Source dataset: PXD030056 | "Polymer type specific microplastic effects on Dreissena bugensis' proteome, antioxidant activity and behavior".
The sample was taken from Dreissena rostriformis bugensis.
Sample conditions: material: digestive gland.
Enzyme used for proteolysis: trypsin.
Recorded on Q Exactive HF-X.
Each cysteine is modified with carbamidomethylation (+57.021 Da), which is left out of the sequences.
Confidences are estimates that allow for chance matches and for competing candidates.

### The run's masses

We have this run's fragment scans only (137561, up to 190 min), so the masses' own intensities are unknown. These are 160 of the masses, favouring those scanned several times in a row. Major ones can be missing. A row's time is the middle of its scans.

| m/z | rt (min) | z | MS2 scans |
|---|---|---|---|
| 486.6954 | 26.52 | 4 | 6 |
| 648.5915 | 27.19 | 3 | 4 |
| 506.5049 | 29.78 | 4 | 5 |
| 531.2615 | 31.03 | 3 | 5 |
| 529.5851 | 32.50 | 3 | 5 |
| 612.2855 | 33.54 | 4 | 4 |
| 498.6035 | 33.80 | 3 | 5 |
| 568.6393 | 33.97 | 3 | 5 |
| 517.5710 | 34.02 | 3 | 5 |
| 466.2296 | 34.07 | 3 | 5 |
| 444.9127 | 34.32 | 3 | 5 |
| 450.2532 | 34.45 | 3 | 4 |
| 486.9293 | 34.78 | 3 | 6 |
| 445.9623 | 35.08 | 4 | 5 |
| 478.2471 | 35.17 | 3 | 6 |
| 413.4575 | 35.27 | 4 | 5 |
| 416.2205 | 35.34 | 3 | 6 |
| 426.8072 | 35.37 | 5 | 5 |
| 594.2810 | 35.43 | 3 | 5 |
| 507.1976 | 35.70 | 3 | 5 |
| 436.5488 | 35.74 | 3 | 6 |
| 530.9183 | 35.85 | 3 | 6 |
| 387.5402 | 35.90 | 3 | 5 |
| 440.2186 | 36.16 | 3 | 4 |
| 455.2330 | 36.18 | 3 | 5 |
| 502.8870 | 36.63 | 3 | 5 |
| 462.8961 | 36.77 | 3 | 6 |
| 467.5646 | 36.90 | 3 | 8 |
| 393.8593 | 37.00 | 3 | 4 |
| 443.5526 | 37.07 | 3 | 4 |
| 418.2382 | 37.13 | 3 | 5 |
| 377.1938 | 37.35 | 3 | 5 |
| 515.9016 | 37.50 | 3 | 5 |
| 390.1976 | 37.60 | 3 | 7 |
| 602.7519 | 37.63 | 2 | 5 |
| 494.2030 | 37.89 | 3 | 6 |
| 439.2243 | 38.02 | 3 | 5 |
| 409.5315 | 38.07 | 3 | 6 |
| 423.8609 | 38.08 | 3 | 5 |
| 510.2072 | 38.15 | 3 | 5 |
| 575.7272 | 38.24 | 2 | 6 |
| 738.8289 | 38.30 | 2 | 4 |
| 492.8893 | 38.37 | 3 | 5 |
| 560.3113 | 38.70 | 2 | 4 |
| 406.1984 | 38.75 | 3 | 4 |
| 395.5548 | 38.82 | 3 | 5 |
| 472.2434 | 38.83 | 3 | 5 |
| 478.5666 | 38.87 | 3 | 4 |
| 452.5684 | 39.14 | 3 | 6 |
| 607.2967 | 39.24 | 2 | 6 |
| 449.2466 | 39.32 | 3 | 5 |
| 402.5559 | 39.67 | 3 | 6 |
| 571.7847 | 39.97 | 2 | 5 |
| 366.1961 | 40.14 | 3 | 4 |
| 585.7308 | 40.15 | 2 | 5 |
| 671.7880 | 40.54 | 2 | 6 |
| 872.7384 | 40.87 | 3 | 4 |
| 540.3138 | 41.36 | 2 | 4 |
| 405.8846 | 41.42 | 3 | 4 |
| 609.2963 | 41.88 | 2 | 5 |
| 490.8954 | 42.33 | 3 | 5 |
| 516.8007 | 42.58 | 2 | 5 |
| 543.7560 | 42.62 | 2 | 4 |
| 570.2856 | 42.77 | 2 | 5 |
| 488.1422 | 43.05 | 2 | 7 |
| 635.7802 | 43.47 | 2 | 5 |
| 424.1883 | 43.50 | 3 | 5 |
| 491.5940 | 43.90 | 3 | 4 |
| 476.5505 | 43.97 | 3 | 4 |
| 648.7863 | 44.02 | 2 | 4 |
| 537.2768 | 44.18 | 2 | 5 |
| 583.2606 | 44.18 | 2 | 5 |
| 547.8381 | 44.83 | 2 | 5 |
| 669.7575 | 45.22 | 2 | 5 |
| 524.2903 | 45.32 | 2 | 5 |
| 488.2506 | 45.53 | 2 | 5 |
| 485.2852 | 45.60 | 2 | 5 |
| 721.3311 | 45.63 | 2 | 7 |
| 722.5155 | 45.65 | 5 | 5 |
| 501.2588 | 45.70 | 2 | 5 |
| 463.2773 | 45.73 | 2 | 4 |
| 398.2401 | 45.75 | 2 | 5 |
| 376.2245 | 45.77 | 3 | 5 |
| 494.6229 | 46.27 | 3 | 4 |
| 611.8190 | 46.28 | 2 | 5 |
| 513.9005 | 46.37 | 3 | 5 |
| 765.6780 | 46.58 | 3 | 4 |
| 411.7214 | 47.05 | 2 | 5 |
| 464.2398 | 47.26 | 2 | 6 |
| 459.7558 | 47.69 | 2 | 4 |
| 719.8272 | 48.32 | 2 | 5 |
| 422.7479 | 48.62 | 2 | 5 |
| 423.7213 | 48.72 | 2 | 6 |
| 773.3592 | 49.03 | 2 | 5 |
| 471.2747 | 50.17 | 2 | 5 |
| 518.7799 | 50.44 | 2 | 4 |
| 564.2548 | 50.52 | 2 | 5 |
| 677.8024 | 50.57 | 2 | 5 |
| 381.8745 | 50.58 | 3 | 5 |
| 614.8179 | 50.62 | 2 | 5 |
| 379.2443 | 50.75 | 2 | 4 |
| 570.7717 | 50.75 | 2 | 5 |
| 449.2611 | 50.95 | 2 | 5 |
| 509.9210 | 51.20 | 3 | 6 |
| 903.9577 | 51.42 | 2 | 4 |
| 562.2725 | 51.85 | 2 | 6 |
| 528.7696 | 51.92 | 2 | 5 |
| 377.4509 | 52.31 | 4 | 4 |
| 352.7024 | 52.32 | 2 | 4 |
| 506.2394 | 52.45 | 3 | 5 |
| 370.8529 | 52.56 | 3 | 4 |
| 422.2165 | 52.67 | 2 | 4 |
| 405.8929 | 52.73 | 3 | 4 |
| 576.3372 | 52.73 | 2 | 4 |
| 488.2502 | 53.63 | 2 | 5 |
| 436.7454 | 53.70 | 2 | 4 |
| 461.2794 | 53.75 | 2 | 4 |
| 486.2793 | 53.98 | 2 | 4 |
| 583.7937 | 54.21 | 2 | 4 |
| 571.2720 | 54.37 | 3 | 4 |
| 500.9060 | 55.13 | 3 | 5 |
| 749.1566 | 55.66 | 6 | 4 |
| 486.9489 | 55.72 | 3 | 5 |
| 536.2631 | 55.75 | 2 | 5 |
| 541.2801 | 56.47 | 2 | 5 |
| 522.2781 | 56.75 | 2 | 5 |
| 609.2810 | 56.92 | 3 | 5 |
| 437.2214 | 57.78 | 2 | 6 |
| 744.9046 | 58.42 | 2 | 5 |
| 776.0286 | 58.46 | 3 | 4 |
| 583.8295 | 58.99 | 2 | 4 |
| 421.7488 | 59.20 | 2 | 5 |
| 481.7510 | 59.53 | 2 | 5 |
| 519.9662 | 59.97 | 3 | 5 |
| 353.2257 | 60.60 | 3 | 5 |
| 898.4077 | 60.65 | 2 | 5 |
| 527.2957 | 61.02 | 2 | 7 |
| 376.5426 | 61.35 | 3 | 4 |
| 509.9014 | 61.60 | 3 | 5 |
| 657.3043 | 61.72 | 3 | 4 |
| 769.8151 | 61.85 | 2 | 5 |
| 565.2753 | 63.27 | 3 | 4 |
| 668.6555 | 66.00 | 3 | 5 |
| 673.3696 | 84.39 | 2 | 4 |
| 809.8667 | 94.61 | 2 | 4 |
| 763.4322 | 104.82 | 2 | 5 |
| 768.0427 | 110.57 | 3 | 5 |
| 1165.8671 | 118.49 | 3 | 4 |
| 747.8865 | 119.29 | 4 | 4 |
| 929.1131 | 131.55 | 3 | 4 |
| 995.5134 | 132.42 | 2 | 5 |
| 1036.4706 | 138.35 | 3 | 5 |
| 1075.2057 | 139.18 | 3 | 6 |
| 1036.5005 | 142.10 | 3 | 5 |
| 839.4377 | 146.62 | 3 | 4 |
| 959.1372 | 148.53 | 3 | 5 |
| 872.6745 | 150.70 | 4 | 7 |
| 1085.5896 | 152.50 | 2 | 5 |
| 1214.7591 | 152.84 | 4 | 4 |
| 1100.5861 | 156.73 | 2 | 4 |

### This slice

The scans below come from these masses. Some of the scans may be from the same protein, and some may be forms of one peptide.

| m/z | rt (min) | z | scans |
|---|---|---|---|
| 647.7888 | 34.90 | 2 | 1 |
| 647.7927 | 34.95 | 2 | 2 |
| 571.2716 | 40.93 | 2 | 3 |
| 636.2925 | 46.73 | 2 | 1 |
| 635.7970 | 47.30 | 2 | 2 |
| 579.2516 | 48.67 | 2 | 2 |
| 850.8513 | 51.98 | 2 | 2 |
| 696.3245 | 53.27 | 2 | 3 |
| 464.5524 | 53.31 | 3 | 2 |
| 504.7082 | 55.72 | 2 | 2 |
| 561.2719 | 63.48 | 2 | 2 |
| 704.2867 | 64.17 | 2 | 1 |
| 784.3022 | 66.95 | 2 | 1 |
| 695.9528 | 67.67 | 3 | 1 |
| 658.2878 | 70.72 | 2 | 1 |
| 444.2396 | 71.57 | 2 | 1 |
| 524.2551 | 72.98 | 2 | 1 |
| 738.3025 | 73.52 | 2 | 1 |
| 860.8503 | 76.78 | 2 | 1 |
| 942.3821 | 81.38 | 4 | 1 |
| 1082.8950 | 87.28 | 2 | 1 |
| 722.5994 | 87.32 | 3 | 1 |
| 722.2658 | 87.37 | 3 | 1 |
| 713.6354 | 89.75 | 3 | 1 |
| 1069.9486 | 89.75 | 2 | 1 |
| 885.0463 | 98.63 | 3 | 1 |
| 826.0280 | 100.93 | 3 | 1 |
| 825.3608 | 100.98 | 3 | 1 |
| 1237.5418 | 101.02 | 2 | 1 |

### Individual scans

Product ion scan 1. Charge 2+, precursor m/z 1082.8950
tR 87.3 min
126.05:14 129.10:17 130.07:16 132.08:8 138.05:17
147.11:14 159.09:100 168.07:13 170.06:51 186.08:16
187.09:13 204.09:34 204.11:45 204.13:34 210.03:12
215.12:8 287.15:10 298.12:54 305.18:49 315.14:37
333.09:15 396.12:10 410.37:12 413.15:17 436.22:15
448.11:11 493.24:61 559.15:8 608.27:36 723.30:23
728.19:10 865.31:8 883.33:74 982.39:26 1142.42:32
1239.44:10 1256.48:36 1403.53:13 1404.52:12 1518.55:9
Peak identities:
147.11 y(1) +K
204.13 y(2) +G
305.18 y(3) +T
436.22 y(4) +M
493.24 y(5) +G
608.27 y(6) +D
723.30 y(7) +D
883.33 y(8) +C
982.39 y(9) +V
1142.42 y(10) +C
1256.48 y(11) +N
1403.53 y(12) +F
1518.55 y(13) +D
315.14 b(2) +WQ
129.10 y(1)-H2O
865.31 y(8)-H2O
1239.44 y(11)-NH3
298.12 b(2)-NH3
413.15 b(3)-NH3
287.15 a(2)
333.09 int. DGC
448.11 int. DGCD
159.09 W immonium
Rank 1: WQDGCDFNCVCDDGMTGK, 0.99

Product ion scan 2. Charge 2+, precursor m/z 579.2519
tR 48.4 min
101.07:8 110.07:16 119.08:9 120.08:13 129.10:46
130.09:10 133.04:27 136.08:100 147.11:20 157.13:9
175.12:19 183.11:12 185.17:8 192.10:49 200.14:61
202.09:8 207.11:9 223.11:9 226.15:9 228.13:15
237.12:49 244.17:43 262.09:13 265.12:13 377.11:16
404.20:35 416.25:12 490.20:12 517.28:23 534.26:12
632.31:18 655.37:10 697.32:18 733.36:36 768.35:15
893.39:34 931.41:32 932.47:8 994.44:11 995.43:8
Peak identities:
147.11 y(1) +K
244.17 y(2) +P
404.20 y(3) +C
517.28 y(4) +I
632.31 y(5) +D
733.36 y(6) +T
893.39 y(7) +C
994.44 y(8) +T
265.12 b(2) +YT
129.10 y(1)-H2O
130.09 y(1)-NH3
226.15 y(2)-H2O
237.12 a(2)
262.09 int. TC
377.11 int. CTD
490.20 int. CTDI
133.04 C(cam) immonium
136.08 Y immonium
Rank 1: YTCTDICPK, 0.99

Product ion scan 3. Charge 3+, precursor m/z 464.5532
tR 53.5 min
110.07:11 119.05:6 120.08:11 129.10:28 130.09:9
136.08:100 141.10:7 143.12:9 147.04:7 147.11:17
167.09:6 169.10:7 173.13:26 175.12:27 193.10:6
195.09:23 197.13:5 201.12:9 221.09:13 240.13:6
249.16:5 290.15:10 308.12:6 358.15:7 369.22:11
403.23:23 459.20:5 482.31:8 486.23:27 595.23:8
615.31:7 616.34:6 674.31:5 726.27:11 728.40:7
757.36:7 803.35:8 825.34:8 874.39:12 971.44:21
Peak identities:
147.11 y(1) +K
674.31 y(5)
803.35 y(6) +Q[Deamidated]
874.39 y(7) +A
971.44 y(8) +P
486.23 y(8)++
221.09 b(2) +YG
308.12 b(3) +S
129.10 y(1)-H2O
130.09 y(1)-NH3
193.10 a(2)
141.10 int. PA-CO
169.10 int. PA
173.13 int. SI-CO
201.12 int. SI
595.23 int. PAQ[Deamidated]CH
726.27 int. PAQ[Deamidated]CHM
110.07 H immonium
136.08 Y immonium
Rank 1: YGSIPAQ[Deamidated]CHMVK, 0.99

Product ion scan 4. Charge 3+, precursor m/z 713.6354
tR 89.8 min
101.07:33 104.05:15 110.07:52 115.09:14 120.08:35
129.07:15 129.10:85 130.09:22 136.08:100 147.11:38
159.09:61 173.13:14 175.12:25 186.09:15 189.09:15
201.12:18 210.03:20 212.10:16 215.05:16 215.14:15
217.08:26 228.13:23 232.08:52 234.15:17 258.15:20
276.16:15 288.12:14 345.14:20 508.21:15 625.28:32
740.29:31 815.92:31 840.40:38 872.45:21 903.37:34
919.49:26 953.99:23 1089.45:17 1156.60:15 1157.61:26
Peak identities:
147.11 y(1) +K
625.28 y(5)
903.37 y(7) +YD
1089.45 y(8) +W
217.08 b(2) +TD
345.14 b(3) +Q
508.21 b(4) +Y
129.10 y(1)-H2O
130.09 y(1)-NH3
189.09 a(2)
101.07 Q immonium
120.08 F immonium
136.08 Y immonium
159.09 W immonium
Rank 1: TDQYTQGQQWYDGCNFK, 0.99

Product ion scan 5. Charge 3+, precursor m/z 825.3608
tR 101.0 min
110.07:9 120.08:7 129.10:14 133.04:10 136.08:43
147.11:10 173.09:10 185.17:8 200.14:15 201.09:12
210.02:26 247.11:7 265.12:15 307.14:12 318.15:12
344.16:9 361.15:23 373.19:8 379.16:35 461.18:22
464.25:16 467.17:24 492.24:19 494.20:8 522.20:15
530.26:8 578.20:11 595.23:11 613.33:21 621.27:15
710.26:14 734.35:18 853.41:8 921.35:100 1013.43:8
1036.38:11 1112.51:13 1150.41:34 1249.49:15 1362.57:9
Peak identities:
147.11 y(1) +K
307.14 y(2) +C
467.17 y(3) +C
595.23 y(4) +Q
710.26 y(5) +D
921.35 y(7) +PN
461.18 y(7)++
1036.38 y(8) +D
1150.41 y(9) +N
1249.49 y(10) +V
1362.57 y(11) +L
265.12 b(2) +YT
379.16 b(3) +N
492.24 b(4) +I
853.41 b(7) +PTY
1013.43 b(8) +C
1112.51 b(9) +V
129.10 y(1)-H2O
578.20 y(4)-NH3
247.11 b(2)-H2O
361.15 b(3)-H2O
464.25 a(4)
373.19 int. CVL
522.20 int. PTYC
621.27 int. PTYCV
734.35 int. PTYCVL
133.04 C(cam) immonium
136.08 Y immonium
Rank 1: YTNIPTYCVLVNDPNDQCCK, 0.99

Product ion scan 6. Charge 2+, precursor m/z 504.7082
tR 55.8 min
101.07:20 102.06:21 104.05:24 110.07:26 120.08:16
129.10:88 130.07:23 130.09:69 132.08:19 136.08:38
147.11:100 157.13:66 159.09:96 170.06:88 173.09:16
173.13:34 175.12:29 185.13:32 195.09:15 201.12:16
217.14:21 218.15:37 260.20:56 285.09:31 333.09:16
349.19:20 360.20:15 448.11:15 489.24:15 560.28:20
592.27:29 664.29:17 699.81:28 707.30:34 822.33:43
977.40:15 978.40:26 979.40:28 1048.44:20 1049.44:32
Peak identities:
147.11 y(1) +K
260.20 y(2) +L
592.27 y(5) +GCD
707.30 y(6) +D
822.33 y(7) +D
129.10 y(1)-H2O
130.09 y(1)-NH3
333.09 int. DGC
448.11 int. DDGC
159.09 W immonium
Rank 1: WDDGCDLK, 0.99

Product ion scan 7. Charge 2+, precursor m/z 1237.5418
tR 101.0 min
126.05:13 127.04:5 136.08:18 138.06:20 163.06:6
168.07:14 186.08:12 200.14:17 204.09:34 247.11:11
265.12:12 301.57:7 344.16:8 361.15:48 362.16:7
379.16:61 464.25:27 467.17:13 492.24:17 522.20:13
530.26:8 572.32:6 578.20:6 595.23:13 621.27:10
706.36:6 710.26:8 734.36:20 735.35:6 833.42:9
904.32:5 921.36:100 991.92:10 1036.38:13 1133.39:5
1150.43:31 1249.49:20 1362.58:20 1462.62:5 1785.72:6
The same neutral mass as scan 5, at another charge and at about the same time. Recurring here: that scan's y(3), y(4), y(5), y(7), y(8), y(9), y(10) and y(11).
Peak identities:
467.17 y(3) +CCK
595.23 y(4) +Q
710.26 y(5) +D
921.36 y(7) +PN
1036.38 y(8) +D
1150.43 y(9) +N
1249.49 y(10) +V
1362.58 y(11) +L
991.92 y(16)++
265.12 b(2) +YT
379.16 b(3) +N
492.24 b(4) +I
578.20 y(4)-NH3
904.32 y(7)-NH3
1133.39 y(9)-NH3
247.11 b(2)-H2O
361.15 b(3)-H2O
464.25 a(4)
522.20 int. PTYC
621.27 int. PTYCV
136.08 Y immonium
Rank 1: YTNIPTYCVLVNDPNDQCCK, 0.99

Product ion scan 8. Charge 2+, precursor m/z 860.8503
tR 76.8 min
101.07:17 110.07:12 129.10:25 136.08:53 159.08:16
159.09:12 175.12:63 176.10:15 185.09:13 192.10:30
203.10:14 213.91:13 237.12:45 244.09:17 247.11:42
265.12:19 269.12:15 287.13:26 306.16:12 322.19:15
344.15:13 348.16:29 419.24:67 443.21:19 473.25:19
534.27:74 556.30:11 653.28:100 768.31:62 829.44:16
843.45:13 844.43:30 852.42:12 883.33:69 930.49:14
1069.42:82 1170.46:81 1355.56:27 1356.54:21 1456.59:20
Peak identities:
175.12 y(1) +R
322.19 y(2) +F
653.28 y(5) +GCN
768.31 y(6) +D
883.33 y(7) +D
1069.42 y(8) +W
1170.46 y(9) +T
1456.59 y(12) +TGQ
265.12 b(2) +YT
247.11 b(2)-H2O
348.16 b(3)-H2O
237.12 a(2)
159.08 int. TG
185.09 int. TT-H2O
203.10 int. TT
269.12 int. TGQ-H2O
287.13 int. TGQ
101.07 Q immonium
136.08 Y immonium
159.09 W immonium
Rank 1: YTTGQTWDDGCNFR, 0.99

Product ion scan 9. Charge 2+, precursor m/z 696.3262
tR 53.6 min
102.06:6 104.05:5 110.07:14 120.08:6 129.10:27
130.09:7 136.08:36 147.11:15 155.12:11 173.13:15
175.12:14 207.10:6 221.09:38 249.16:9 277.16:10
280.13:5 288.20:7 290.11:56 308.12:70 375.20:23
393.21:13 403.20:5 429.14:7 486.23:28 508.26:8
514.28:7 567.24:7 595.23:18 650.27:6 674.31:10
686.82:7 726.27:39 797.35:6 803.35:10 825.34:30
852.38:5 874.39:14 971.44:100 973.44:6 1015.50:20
The same neutral mass as scan 3, at another charge and at about the same time. Recurring here: that scan's b(2), b(3), y(1), y(5), y(6), y(7), y(8) and y(8)++.
Peak identities:
147.11 y(1) +K
514.28 y(4) +HMV
674.31 y(5) +C
803.35 y(6) +Q[Deamidated]
874.39 y(7) +A
971.44 y(8) +P
486.23 y(8)++
221.09 b(2) +YG
308.12 b(3) +S
129.10 y(1)-H2O
130.09 y(1)-NH3
290.11 b(3)-H2O
403.20 b(4)-H2O
280.13 a(3)
429.14 int. CHM
595.23 int. PAQ[Deamidated]CH
726.27 int. PAQ[Deamidated]CHM
104.05 M immonium
110.07 H immonium
136.08 Y immonium
Rank 1: YGSIPAQ[Deamidated]CHMVK, 0.99

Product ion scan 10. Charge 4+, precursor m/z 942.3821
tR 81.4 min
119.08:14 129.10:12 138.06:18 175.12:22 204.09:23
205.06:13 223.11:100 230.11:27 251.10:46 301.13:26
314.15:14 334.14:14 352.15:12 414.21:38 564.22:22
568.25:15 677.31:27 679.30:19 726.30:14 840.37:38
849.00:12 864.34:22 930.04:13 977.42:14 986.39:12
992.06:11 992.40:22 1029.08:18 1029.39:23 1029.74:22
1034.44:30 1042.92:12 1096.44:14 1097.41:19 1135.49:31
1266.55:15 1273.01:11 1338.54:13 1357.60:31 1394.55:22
Peak identities:
175.12 y(1) +R
564.22 y(4) +CND
677.31 y(5) +I
840.37 y(6) +Y
977.42 y(7) +H
1034.44 y(8) +G
1135.49 y(9) +T
568.25 y(9)++
1266.55 y(10) +M
726.30 y(12)++ +NA
1042.92 y(17)++
1273.01 y(21)++
849.00 y(21)+++
1394.55 y(23)++ +NE
930.04 y(23)+++
992.06 y(24)+++ +W
1096.44 y(27)+++ +GQQ
251.10 b(2) +SY
352.15 b(3) +T
334.14 b(3)-H2O
223.11 a(2)
230.11 int. TQ
301.13 int. WN
314.15 int. QGQ
414.21 int. HYI
Rank 1: SYTQGQQWNEGCDKVCVCDNAMTGHYICNDR, 0.99

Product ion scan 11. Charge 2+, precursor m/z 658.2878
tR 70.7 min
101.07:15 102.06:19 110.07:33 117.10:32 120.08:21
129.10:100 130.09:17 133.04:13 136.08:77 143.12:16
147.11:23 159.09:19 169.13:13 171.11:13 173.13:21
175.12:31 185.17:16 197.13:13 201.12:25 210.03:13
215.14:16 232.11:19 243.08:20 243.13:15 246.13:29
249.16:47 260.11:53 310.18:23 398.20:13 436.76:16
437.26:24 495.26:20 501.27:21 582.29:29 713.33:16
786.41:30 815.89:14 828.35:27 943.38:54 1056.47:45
Peak identities:
147.11 y(1) +K
310.18 y(2) +Y
495.26 y(4) +GQ
582.29 y(5) +S
713.33 y(6) +M
828.35 y(7) +D
943.38 y(8) +D
1056.47 y(9) +L
260.11 b(2) +VC
129.10 y(1)-H2O
130.09 y(1)-NH3
232.11 a(2)
101.07 Q immonium
133.04 C(cam) immonium
136.08 Y immonium
Rank 1: VCLDDMSGQYK, 0.99

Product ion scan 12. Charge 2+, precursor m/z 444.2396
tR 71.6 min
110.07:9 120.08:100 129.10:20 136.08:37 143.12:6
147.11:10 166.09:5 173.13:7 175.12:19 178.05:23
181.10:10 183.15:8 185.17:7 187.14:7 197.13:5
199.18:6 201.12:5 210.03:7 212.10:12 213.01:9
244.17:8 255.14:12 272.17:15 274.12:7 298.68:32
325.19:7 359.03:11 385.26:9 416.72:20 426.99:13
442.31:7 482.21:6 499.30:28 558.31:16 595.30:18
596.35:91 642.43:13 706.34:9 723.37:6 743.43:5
Peak identities:
175.12 y(1) +R
272.17 y(2) +P
385.26 y(3) +L
499.30 y(4) +N
596.35 y(5) +P
298.68 y(5)++
743.43 y(6) +F
255.14 y(2)-NH3
274.12 b(3)-H2O
212.10 int. PN
325.19 int. PNL
120.08 F immonium
Rank 1: GSFPNLPR, 0.99

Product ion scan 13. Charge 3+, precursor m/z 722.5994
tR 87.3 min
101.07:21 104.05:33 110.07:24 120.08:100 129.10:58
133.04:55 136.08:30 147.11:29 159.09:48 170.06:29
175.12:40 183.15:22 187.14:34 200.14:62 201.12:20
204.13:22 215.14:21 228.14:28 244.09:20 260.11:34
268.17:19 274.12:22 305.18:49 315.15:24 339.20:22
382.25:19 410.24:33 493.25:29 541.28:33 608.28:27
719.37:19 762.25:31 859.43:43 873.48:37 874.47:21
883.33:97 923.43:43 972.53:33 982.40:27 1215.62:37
Peak identities:
147.11 y(1) +K
204.13 y(2) +G
305.18 y(3) +T
493.25 y(5) +GM
608.28 y(6) +D
883.33 y(8) +CD
982.40 y(9) +V
315.15 b(2) +WQ
762.25 b(6)
129.10 y(1)-H2O
101.07 Q immonium
104.05 M immonium
120.08 F immonium
133.04 C(cam) immonium
159.09 W immonium
Rank 1: WQDGCDFNCVCDDGMTGK at M+1, 0.98

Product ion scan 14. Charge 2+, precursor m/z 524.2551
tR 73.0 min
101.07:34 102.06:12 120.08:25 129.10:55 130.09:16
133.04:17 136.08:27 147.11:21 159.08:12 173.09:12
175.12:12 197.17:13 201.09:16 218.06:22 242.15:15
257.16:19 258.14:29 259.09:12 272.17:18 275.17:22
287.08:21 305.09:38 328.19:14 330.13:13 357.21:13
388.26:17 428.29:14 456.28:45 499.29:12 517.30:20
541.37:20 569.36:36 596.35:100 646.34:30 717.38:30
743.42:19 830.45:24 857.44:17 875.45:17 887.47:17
Against scan 12, this peptide measures about 160.03 Da heavier. The peaks in common include that scan's y(1), y(2), y(4), y(5) and y(6).
Peak identities:
175.12 y(1) +R
272.17 y(2) +P
499.29 y(4) +NL
596.35 y(5) +P
743.42 y(6) +F
830.45 y(7) +S
887.47 y(8) +G
218.06 b(2) +CG
305.09 b(3) +S
287.08 b(3)-H2O
133.04 a(1)
120.08 F immonium
Rank 1: CGSFPNLPR, 0.99
Likely co-fragmented peptide: KLDVLQGTAEEIQK [z=3] - y(1) 147.11, y(2) 275.17, b(3) 357.21, y(3) 388.26, b(4) 456.28, y(4) 517.30, b(5) 569.36, y(5) 646.34, y(6) 717.38, y(8) 875.45

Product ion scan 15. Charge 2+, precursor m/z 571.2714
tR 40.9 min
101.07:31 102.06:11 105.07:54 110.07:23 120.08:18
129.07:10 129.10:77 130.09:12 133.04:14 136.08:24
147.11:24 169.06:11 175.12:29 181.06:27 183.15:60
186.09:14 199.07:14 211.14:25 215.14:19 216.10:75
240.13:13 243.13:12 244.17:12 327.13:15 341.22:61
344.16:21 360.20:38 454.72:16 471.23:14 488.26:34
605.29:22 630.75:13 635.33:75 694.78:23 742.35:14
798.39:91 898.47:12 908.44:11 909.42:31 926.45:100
Peak identities:
175.12 y(1) +R
360.20 y(3) +GQ
488.26 y(4) +Q
635.33 y(5) +F
798.39 y(6) +Y
926.45 y(7) +Q
216.10 b(2) +SQ
344.16 b(3) +Q
471.23 y(4)-NH3
909.42 y(7)-NH3
199.07 b(2)-NH3
327.13 b(3)-NH3
186.09 int. QG
101.07 Q immonium
120.08 F immonium
136.08 Y immonium
Rank 1: SQQYFQGQR, 0.99

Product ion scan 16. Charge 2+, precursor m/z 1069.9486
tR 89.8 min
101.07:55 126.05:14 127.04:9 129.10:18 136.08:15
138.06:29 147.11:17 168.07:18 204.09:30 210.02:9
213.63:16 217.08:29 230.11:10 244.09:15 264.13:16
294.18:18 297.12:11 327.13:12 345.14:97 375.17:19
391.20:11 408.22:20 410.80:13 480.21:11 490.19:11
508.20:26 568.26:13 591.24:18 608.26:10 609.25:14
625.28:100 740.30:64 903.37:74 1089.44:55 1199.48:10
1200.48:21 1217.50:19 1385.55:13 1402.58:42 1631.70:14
Same neutral mass as scan 4, at another charge and at about the same time. The peaks in common include that scan's b(2), b(3), b(4), y(1), y(5), y(7) and y(8).
Peak identities:
147.11 y(1) +K
294.18 y(2) +F
408.22 y(3) +N
568.26 y(4) +C
625.28 y(5) +G
740.30 y(6) +D
903.37 y(7) +Y
1089.44 y(8) +W
1217.50 y(9) +Q
1402.58 y(11) +GQ
1631.70 y(13) +TQ
217.08 b(2) +TD
345.14 b(3) +Q
508.20 b(4) +Y
609.25 b(5) +T
129.10 y(1)-H2O
391.20 y(3)-NH3
608.26 y(5)-NH3
1200.48 y(9)-NH3
1385.55 y(11)-NH3
327.13 b(3)-H2O
490.19 b(4)-H2O
591.24 b(5)-H2O
480.21 a(4)
230.11 int. TQ
244.09 int. DQ
101.07 Q immonium
136.08 Y immonium
Rank 1: TDQYTQGQQWYDGCNFK, 0.99

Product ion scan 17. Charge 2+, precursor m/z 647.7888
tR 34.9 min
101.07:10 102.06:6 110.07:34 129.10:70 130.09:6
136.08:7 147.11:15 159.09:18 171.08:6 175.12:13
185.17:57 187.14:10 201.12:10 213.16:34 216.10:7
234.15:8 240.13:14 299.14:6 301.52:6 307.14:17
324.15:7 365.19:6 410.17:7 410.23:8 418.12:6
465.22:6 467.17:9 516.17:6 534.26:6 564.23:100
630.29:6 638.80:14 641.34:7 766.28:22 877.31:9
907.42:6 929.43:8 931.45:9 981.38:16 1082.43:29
Peak identities:
147.11 y(1) +K
307.14 y(2) +C
467.17 y(3) +C
564.23 y(4) +P
766.28 y(6) +SD
981.38 y(8) +SQ
1082.43 y(9) +T
213.16 b(2) +LV
129.10 y(1)-H2O
130.09 y(1)-NH3
877.31 y(7)-NH3
185.17 a(2)
201.12 int. VT
216.10 int. SQ
418.12 int. PCC
101.07 Q immonium
Rank 1: LVTSQSDPCCK, 0.99

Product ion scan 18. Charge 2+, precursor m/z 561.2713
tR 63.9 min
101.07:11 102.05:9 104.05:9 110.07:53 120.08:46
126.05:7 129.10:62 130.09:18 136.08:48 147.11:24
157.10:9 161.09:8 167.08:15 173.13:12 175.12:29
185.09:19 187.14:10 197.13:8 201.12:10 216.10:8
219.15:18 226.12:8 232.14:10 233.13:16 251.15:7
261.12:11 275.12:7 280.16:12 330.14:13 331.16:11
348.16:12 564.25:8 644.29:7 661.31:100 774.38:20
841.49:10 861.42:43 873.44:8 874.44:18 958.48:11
Peak identities:
175.12 y(1) +R
564.25 y(4) +TQC
661.31 y(5) +P
331.16 y(5)++
774.38 y(6) +L
861.42 y(7) +S
958.48 y(8) +P
261.12 b(2) +YP
348.16 b(3) +S
644.29 y(5)-NH3
330.14 b(3)-H2O
233.13 a(2)
157.10 int. PS-CO
167.08 int. PS-H2O
173.13 int. SL-CO
185.09 int. PS
201.12 int. SL
101.07 Q immonium
136.08 Y immonium
Rank 1: YPSLPTQCR, 0.99

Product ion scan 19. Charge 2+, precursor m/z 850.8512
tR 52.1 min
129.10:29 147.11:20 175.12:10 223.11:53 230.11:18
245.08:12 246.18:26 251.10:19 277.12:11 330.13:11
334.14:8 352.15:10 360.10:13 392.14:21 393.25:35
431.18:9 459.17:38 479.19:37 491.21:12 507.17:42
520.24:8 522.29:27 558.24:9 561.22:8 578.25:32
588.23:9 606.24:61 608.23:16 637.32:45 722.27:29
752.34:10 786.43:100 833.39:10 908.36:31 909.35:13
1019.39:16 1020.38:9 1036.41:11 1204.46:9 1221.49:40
Peak identities:
147.11 y(1) +K
479.19 y(4) +GCD
608.23 y(5) +E
722.27 y(6) +N
908.36 y(7) +W
1036.41 y(8) +Q
1221.49 y(10) +GQ
251.10 b(2) +SY
352.15 b(3) +T
129.10 y(1)-H2O
1019.39 y(8)-NH3
1204.46 y(10)-NH3
334.14 b(3)-H2O
223.11 a(2)
Rank 1: SYTQGQQWNEGCDK, 0.99

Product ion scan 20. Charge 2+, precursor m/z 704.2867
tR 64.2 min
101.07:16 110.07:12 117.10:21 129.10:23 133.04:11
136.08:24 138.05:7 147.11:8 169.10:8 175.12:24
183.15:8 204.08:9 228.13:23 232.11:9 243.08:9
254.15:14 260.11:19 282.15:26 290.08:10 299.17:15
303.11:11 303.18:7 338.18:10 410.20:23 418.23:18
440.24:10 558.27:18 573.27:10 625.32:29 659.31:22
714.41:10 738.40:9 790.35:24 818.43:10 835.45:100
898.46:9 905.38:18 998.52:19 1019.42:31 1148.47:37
Peak identities:
175.12 y(1) +R
338.18 y(2) +Y
558.27 y(4) +GY
659.31 y(5) +T
790.35 y(6) +M
905.38 y(7) +D
1019.42 y(8) +N
1148.47 y(9) +E
260.11 b(2) +VC
232.11 a(2)
133.04 C(cam) immonium
136.08 Y immonium
Rank 1: VCENDMTGYYR, 0.99

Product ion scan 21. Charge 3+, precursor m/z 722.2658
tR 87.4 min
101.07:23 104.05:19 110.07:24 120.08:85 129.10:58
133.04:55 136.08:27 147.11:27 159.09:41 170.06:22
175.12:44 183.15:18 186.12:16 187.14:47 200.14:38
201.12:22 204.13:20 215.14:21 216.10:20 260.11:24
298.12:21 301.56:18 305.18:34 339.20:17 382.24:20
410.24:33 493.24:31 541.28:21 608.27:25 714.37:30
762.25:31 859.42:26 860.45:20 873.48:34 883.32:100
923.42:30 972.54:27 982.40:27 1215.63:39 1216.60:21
The same neutral mass as scan 1, in a different charge state and at about the same time. Recurring here: scan 1's y(1), y(2), y(3), y(5), y(6), y(8) and y(9).
Peak identities:
147.11 y(1) +K
204.13 y(2) +G
305.18 y(3) +T
493.24 y(5) +GM
608.27 y(6) +D
883.32 y(8) +CD
982.40 y(9) +V
762.25 b(6)
129.10 y(1)-H2O
186.12 y(2)-H2O
298.12 b(2)-NH3
101.07 Q immonium
104.05 M immonium
120.08 F immonium
133.04 C(cam) immonium
159.09 W immonium
Rank 1: WQDGCDFNCVCDDGMTGK, 0.90

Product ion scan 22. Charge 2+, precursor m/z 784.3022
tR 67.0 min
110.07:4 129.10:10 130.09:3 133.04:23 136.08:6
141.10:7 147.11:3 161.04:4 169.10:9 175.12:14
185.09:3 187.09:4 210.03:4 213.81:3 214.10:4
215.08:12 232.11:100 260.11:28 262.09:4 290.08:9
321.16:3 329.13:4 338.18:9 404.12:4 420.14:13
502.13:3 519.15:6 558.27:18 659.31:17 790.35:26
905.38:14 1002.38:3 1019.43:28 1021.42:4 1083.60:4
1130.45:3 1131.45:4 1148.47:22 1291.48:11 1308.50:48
Compared with scan 20, the neutral mass is about 160.03 Da heavier. Shared peaks include scan 20's y(1), y(2), y(4), y(5), y(6), y(7), y(8) and y(9). Shifted by that mass: scan 20's b(2) to 420.14 (b(3) here).
Peak identities:
175.12 y(1) +R
338.18 y(2) +Y
558.27 y(4) +GY
659.31 y(5) +T
790.35 y(6) +M
905.38 y(7) +D
1019.43 y(8) +N
1148.47 y(9) +E
1308.50 y(10) +C
260.11 b(2) +CV
420.14 b(3) +C
321.16 y(2)-NH3
1130.45 y(9)-H2O
1291.48 y(10)-NH3
133.04 a(1)
232.11 a(2)
262.09 int. CE-CO
290.08 int. CE
404.12 int. CEN
519.15 int. CEND
136.08 Y immonium
1131.45 y(9)-H2O 13C
Rank 1: CVCENDMTGYYR, 0.99

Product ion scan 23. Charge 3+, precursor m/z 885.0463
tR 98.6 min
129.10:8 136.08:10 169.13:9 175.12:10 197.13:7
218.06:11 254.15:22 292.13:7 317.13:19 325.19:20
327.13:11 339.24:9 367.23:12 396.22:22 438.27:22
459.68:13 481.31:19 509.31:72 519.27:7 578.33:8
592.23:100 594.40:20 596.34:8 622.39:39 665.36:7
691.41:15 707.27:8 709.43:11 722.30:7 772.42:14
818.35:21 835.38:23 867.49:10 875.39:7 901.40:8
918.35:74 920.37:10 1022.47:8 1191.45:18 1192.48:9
Peak identities:
175.12 y(1) +R
592.23 y(4) +PCC
707.27 y(5) +D
918.35 y(7) +PN
459.68 y(7)++
1191.45 y(10) +GTD
218.06 b(2) +CG
317.13 b(3) +V
722.30 b(6) +YQN
835.38 b(7) +L
818.35 b(7)-NH3
169.13 int. PV-CO
197.13 int. PV
254.15 int. PVG
292.13 int. YQ
325.19 int. NLP
327.13 int. DPN
367.23 int. LPVG
136.08 Y immonium
Rank 1: CGVYQNLPVGCTLGTDPNDPCCR, 0.90

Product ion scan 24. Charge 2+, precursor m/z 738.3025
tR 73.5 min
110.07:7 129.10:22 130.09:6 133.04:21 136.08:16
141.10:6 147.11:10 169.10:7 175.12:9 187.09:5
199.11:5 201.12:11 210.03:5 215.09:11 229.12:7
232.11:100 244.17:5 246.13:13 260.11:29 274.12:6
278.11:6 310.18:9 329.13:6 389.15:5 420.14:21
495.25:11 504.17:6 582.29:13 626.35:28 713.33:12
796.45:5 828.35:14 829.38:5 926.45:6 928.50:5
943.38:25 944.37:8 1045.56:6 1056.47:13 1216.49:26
Compared with scan 11, this peptide measures about 160.03 Da heavier. The peaks in common include scan 11's y(1), y(2), y(4), y(5), y(6), y(7), y(8) and y(9). Shifted by that mass: scan 11's b(2) to 420.14 (b(3) here).
Peak identities:
147.11 y(1) +K
310.18 y(2) +Y
495.25 y(4) +GQ
582.29 y(5) +S
713.33 y(6) +M
828.35 y(7) +D
943.38 y(8) +D
1056.47 y(9) +L
1216.49 y(10) +C
260.11 b(2) +CV
420.14 b(3) +C
129.10 y(1)-H2O
130.09 y(1)-NH3
133.04 a(1)
232.11 a(2)
201.12 int. LD-CO
229.12 int. LD
246.13 int. CL-CO
274.12 int. CL
389.15 int. CLD
504.17 int. CLDD
136.08 Y immonium
Rank 1: CVCLDDMSGQYK, 0.99

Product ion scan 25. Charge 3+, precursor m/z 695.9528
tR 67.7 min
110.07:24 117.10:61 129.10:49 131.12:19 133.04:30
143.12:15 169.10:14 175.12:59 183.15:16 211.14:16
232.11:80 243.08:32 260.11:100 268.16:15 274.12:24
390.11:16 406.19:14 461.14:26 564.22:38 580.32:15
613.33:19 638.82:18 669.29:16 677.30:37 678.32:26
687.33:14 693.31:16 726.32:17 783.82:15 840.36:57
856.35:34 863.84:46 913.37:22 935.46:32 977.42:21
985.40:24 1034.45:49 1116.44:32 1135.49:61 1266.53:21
Peak identities:
175.12 y(1) +R
564.22 y(4) +CND
677.30 y(5) +I
840.36 y(6) +Y
977.42 y(7) +H
1034.45 y(8) +G
1135.49 y(9) +T
1266.53 y(10) +M
669.29 y(11)++ +A
726.32 y(12)++ +N
783.82 y(13)++ +D
863.84 y(14)++ +C
913.37 y(15)++ +V
260.11 b(2) +VC
232.11 a(2)
274.12 int. IC
390.11 int. CDN
461.14 int. CDNA
110.07 H immonium
133.04 C(cam) immonium
Rank 1: VCVCDNAMTGHYICNDR at M+1, 0.99

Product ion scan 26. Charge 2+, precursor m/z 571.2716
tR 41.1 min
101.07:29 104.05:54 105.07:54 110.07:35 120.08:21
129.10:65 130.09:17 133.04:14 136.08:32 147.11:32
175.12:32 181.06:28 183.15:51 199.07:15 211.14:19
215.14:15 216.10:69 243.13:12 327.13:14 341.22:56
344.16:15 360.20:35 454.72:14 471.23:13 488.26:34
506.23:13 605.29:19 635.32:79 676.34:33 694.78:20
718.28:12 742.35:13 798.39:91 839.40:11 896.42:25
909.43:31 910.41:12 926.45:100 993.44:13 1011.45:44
Same precursor as scan 15 and at about the same time. Shared peaks include that scan's b(2), b(3), y(1), y(3), y(4), y(5), y(6) and y(7).
Peak identities:
175.12 y(1) +R
360.20 y(3) +GQ
488.26 y(4) +Q
635.32 y(5) +F
798.39 y(6) +Y
926.45 y(7) +Q
216.10 b(2) +SQ
344.16 b(3) +Q
471.23 y(4)-NH3
909.43 y(7)-NH3
199.07 b(2)-NH3
327.13 b(3)-NH3
101.07 Q immonium
120.08 F immonium
136.08 Y immonium
Rank 1: SQQYFQGQR, 0.99

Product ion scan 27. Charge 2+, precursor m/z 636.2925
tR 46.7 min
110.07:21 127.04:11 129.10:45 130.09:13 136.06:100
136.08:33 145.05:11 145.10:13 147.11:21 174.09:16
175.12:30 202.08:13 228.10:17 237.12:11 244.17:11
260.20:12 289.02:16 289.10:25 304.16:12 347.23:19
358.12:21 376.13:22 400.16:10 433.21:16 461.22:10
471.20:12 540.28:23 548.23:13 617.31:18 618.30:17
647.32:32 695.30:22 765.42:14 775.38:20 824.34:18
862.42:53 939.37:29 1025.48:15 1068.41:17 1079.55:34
Peak identities:
175.12 y(1) +R
647.32 y(5)
775.38 y(6) +Q
862.42 y(7) +S
1025.48 y(8) +Y
228.10 b(3)-H2O
136.08 Y immonium
Rank 1: GSTYSQGQTWR at M+1, 0.99

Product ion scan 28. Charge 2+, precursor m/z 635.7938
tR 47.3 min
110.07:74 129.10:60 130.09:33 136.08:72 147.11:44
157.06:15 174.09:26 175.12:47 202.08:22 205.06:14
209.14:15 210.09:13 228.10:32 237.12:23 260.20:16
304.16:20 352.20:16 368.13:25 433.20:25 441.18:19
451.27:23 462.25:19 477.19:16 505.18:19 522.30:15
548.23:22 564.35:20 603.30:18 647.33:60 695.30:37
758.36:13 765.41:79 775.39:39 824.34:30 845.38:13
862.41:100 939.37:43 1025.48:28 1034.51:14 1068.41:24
Peak identities:
175.12 y(1) +R
462.25 y(3) +TW
647.33 y(5) +GQ
775.39 y(6) +Q
862.41 y(7) +S
1025.48 y(8) +Y
758.36 y(6)-NH3
228.10 b(3)-H2O
136.08 Y immonium
Rank 1: GSTYSQGQTWR, 0.99

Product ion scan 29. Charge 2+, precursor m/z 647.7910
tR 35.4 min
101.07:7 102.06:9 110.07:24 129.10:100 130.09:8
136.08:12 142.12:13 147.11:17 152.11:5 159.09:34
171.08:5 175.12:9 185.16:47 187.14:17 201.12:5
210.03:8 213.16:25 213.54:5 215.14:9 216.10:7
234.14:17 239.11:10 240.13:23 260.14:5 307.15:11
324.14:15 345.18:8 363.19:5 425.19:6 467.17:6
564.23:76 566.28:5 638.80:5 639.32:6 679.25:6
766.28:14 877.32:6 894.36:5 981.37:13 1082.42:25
The same precursor as scan 17 and at about the same time. Shared peaks include that scan's b(2), y(1), y(2), y(3), y(4), y(6), y(8) and y(9).
Peak identities:
147.11 y(1) +K
307.15 y(2) +C
467.17 y(3) +C
564.23 y(4) +P
679.25 y(5) +D
766.28 y(6) +S
894.36 y(7) +Q
981.37 y(8) +S
1082.42 y(9) +T
213.16 b(2) +LV
129.10 y(1)-H2O
130.09 y(1)-NH3
877.32 y(7)-NH3
185.16 a(2)
201.12 int. VT
216.10 int. SQ
101.07 Q immonium
Rank 1: LVTSQSDPCCK, 0.99

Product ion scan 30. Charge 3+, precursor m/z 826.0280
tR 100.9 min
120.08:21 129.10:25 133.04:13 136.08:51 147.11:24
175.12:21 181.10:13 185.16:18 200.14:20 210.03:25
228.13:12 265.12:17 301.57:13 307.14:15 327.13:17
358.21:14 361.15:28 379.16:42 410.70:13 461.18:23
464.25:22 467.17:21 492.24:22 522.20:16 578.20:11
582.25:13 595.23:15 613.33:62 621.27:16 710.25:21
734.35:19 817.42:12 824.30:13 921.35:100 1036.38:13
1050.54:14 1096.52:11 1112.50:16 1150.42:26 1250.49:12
Peak identities:
147.11 y(1) +K
307.14 y(2) +C
467.17 y(3) +C
595.23 y(4) +Q
710.25 y(5) +D
824.30 y(6) +N
921.35 y(7) +P
461.18 y(7)++
1036.38 y(8) +D
1150.42 y(9) +N
265.12 b(2) +YT
379.16 b(3) +N
492.24 b(4) +I
1112.50 b(9)
129.10 y(1)-H2O
578.20 y(4)-NH3
361.15 b(3)-H2O
464.25 a(4)
200.14 int. NI-CO
228.13 int. NI
327.13 int. NDP
522.20 int. PTYC
621.27 int. PTYCV
734.35 int. PTYCVL
133.04 C(cam) immonium
136.08 Y immonium
Rank 1: YTNIPTYCVLVNDPNDQCCK at M+2, 0.65; or YTNIPTYCVLVN[Deamidated]DPNDQCCK at M+1, 0.30

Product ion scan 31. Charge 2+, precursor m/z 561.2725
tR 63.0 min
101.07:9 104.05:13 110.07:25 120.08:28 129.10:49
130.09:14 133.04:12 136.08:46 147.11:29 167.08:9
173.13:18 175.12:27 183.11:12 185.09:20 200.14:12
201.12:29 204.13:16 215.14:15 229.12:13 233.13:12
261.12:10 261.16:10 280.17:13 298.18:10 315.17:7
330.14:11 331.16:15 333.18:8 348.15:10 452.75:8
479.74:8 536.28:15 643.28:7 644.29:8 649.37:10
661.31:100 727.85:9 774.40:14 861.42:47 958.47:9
The same precursor as scan 18. Recurring here: scan 18's b(2), b(3), y(1), y(5), y(5)++, y(6), y(7) and y(8).
Peak identities:
175.12 y(1) +R
661.31 y(5)
331.16 y(5)++
774.40 y(6) +L
861.42 y(7) +S
958.47 y(8) +P
479.74 y(8)++
261.12 b(2) +YP
348.15 b(3) +S
644.29 y(5)-NH3
330.14 b(3)-H2O
233.13 a(2)
167.08 int. PS-H2O
173.13 int. SL-CO
183.11 int. SL-H2O
185.09 int. PS
201.12 int. SL
280.17 int. PSL-H2O
298.18 int. PSL
101.07 Q immonium
133.04 C(cam) immonium
136.08 Y immonium
Rank 1: YPSLPTQCR, 0.98

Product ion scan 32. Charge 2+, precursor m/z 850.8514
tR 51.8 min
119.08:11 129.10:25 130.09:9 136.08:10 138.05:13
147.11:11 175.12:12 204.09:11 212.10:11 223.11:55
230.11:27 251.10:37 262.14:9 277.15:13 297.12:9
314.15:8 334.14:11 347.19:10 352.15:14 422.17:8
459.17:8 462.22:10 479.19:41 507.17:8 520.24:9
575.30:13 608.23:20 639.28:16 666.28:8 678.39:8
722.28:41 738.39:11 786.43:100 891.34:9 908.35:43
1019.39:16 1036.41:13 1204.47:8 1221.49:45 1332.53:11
The same precursor as scan 19 and at about the same time. Shared peaks include scan 19's b(3), y(1), y(4), y(5), y(6), y(7), y(8) and y(10).
Peak identities:
147.11 y(1) +K
262.14 y(2) +D
422.17 y(3) +C
479.19 y(4) +G
608.23 y(5) +E
722.28 y(6) +N
908.35 y(7) +W
1036.41 y(8) +Q
1221.49 y(10) +GQ
251.10 b(2) +SY
352.15 b(3) +T
129.10 y(1)-H2O
130.09 y(1)-NH3
891.34 y(7)-NH3
1019.39 y(8)-NH3
1204.47 y(10)-NH3
1332.53 y(11)-NH3
666.28 y(11)-H2O++
334.14 b(3)-H2O
223.11 a(2)
212.10 int. TQ-H2O
230.11 int. TQ
314.15 int. QGQ
136.08 Y immonium
Rank 1: SYTQGQQWNEGCDK, 0.99

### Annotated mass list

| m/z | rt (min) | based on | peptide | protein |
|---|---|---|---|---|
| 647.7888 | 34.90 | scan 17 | LVTSQSDPCCK | Uncharacterized protein (A0A9D4IFL1) |
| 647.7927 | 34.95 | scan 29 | LVTSQSDPCCK | Uncharacterized protein (A0A9D4IFL1) |
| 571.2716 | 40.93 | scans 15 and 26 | SQQYFQGQR | Uncharacterized protein (A0A9D4IFL1) |
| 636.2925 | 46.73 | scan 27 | GSTYSQGQTWR at M+1 | Uncharacterized protein (A0A9D4IFL1) |
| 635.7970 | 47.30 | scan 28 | GSTYSQGQTWR | Uncharacterized protein (A0A9D4IFL1) |
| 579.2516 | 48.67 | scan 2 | YTCTDICPK | Uncharacterized protein (A0A9D4IFL1) |
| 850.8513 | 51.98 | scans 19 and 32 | SYTQGQQWNEGCDK | Uncharacterized protein (A0A9D4IFL1) |
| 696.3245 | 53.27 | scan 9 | YGSIPAQ[Deamidated]CHMVK | Uncharacterized protein (A0A9D4IFL1) |
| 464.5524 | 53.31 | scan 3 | YGSIPAQ[Deamidated]CHMVK | Uncharacterized protein (A0A9D4IFL1) |
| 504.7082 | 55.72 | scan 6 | WDDGCDLK | Uncharacterized protein (A0A9D4IFL1) |
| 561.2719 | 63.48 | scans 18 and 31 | YPSLPTQCR | Uncharacterized protein (A0A9D4IFL1) |
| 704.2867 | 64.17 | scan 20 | VCENDMTGYYR | Uncharacterized protein (A0A9D4IFL1) |
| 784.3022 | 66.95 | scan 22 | CVCENDMTGYYR | Uncharacterized protein (A0A9D4IFL1) |
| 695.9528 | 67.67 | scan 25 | VCVCDNAMTGHYICNDR at M+1 | Uncharacterized protein (A0A9D4IFL1) |
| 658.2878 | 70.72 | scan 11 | VCLDDMSGQYK | Uncharacterized protein (A0A9D4IFL1) |
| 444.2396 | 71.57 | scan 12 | GSFPNLPR | Uncharacterized protein (A0A9D4IFL1) |
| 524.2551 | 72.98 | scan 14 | CGSFPNLPR | Uncharacterized protein (A0A9D4IFL1) |
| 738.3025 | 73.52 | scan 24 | CVCLDDMSGQYK | Uncharacterized protein (A0A9D4IFL1) |
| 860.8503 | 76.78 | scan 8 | YTTGQTWDDGCNFR | Uncharacterized protein (A0A9D4IFL1) |
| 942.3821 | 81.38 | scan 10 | SYTQGQQWNEGCDKVCVCDNAMTGHYICNDR | Uncharacterized protein (A0A9D4IFL1) |
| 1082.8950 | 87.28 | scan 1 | WQDGCDFNCVCDDGMTGK | Uncharacterized protein (A0A9D4IFL1) |
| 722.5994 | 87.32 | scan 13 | WQDGCDFNCVCDDGMTGK at M+1 | Uncharacterized protein (A0A9D4IFL1) |
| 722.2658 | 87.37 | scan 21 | WQDGCDFNCVCDDGMTGK | Uncharacterized protein (A0A9D4IFL1) |
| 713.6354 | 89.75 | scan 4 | TDQYTQGQQWYDGCNFK | Uncharacterized protein (A0A9D4IFL1) |
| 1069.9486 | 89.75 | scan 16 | TDQYTQGQQWYDGCNFK | Uncharacterized protein (A0A9D4IFL1) |
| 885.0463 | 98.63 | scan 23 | CGVYQNLPVGCTLGTDPNDPCCR | Uncharacterized protein (A0A9D4IFL1) |
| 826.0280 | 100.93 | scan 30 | YTNIPTYCVLVNDPNDQCCK at M+2 (uncertain) | Uncharacterized protein (A0A9D4IFL1) |
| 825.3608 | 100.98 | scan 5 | YTNIPTYCVLVNDPNDQCCK | Uncharacterized protein (A0A9D4IFL1) |
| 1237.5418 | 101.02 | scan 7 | YTNIPTYCVLVNDPNDQCCK | Uncharacterized protein (A0A9D4IFL1) |

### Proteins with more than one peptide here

- Scans 1, 2, 3, 4, 5, 6, 7, 8, 9, 10, 11, 12, 13, 14, 15, 16, 17, 18, 19, 20, 21, 22, 23, 24, 25, 26, 27, 28, 29, 30, 31 and 32: 21 peptides of Uncharacterized protein (DPMN_171461, A0A9D4IFL1, Dreissena polymorpha). These scans cover residues 1436-1447, 1515-1531, 1672-1680, 1762-1781, 1786-1808, 1937-1947, 2017-2047, 2135-2161, 2168-2176, 2392-2417, 2425-2444, 2654-2664 and 2681-2689 of its 4442 residues.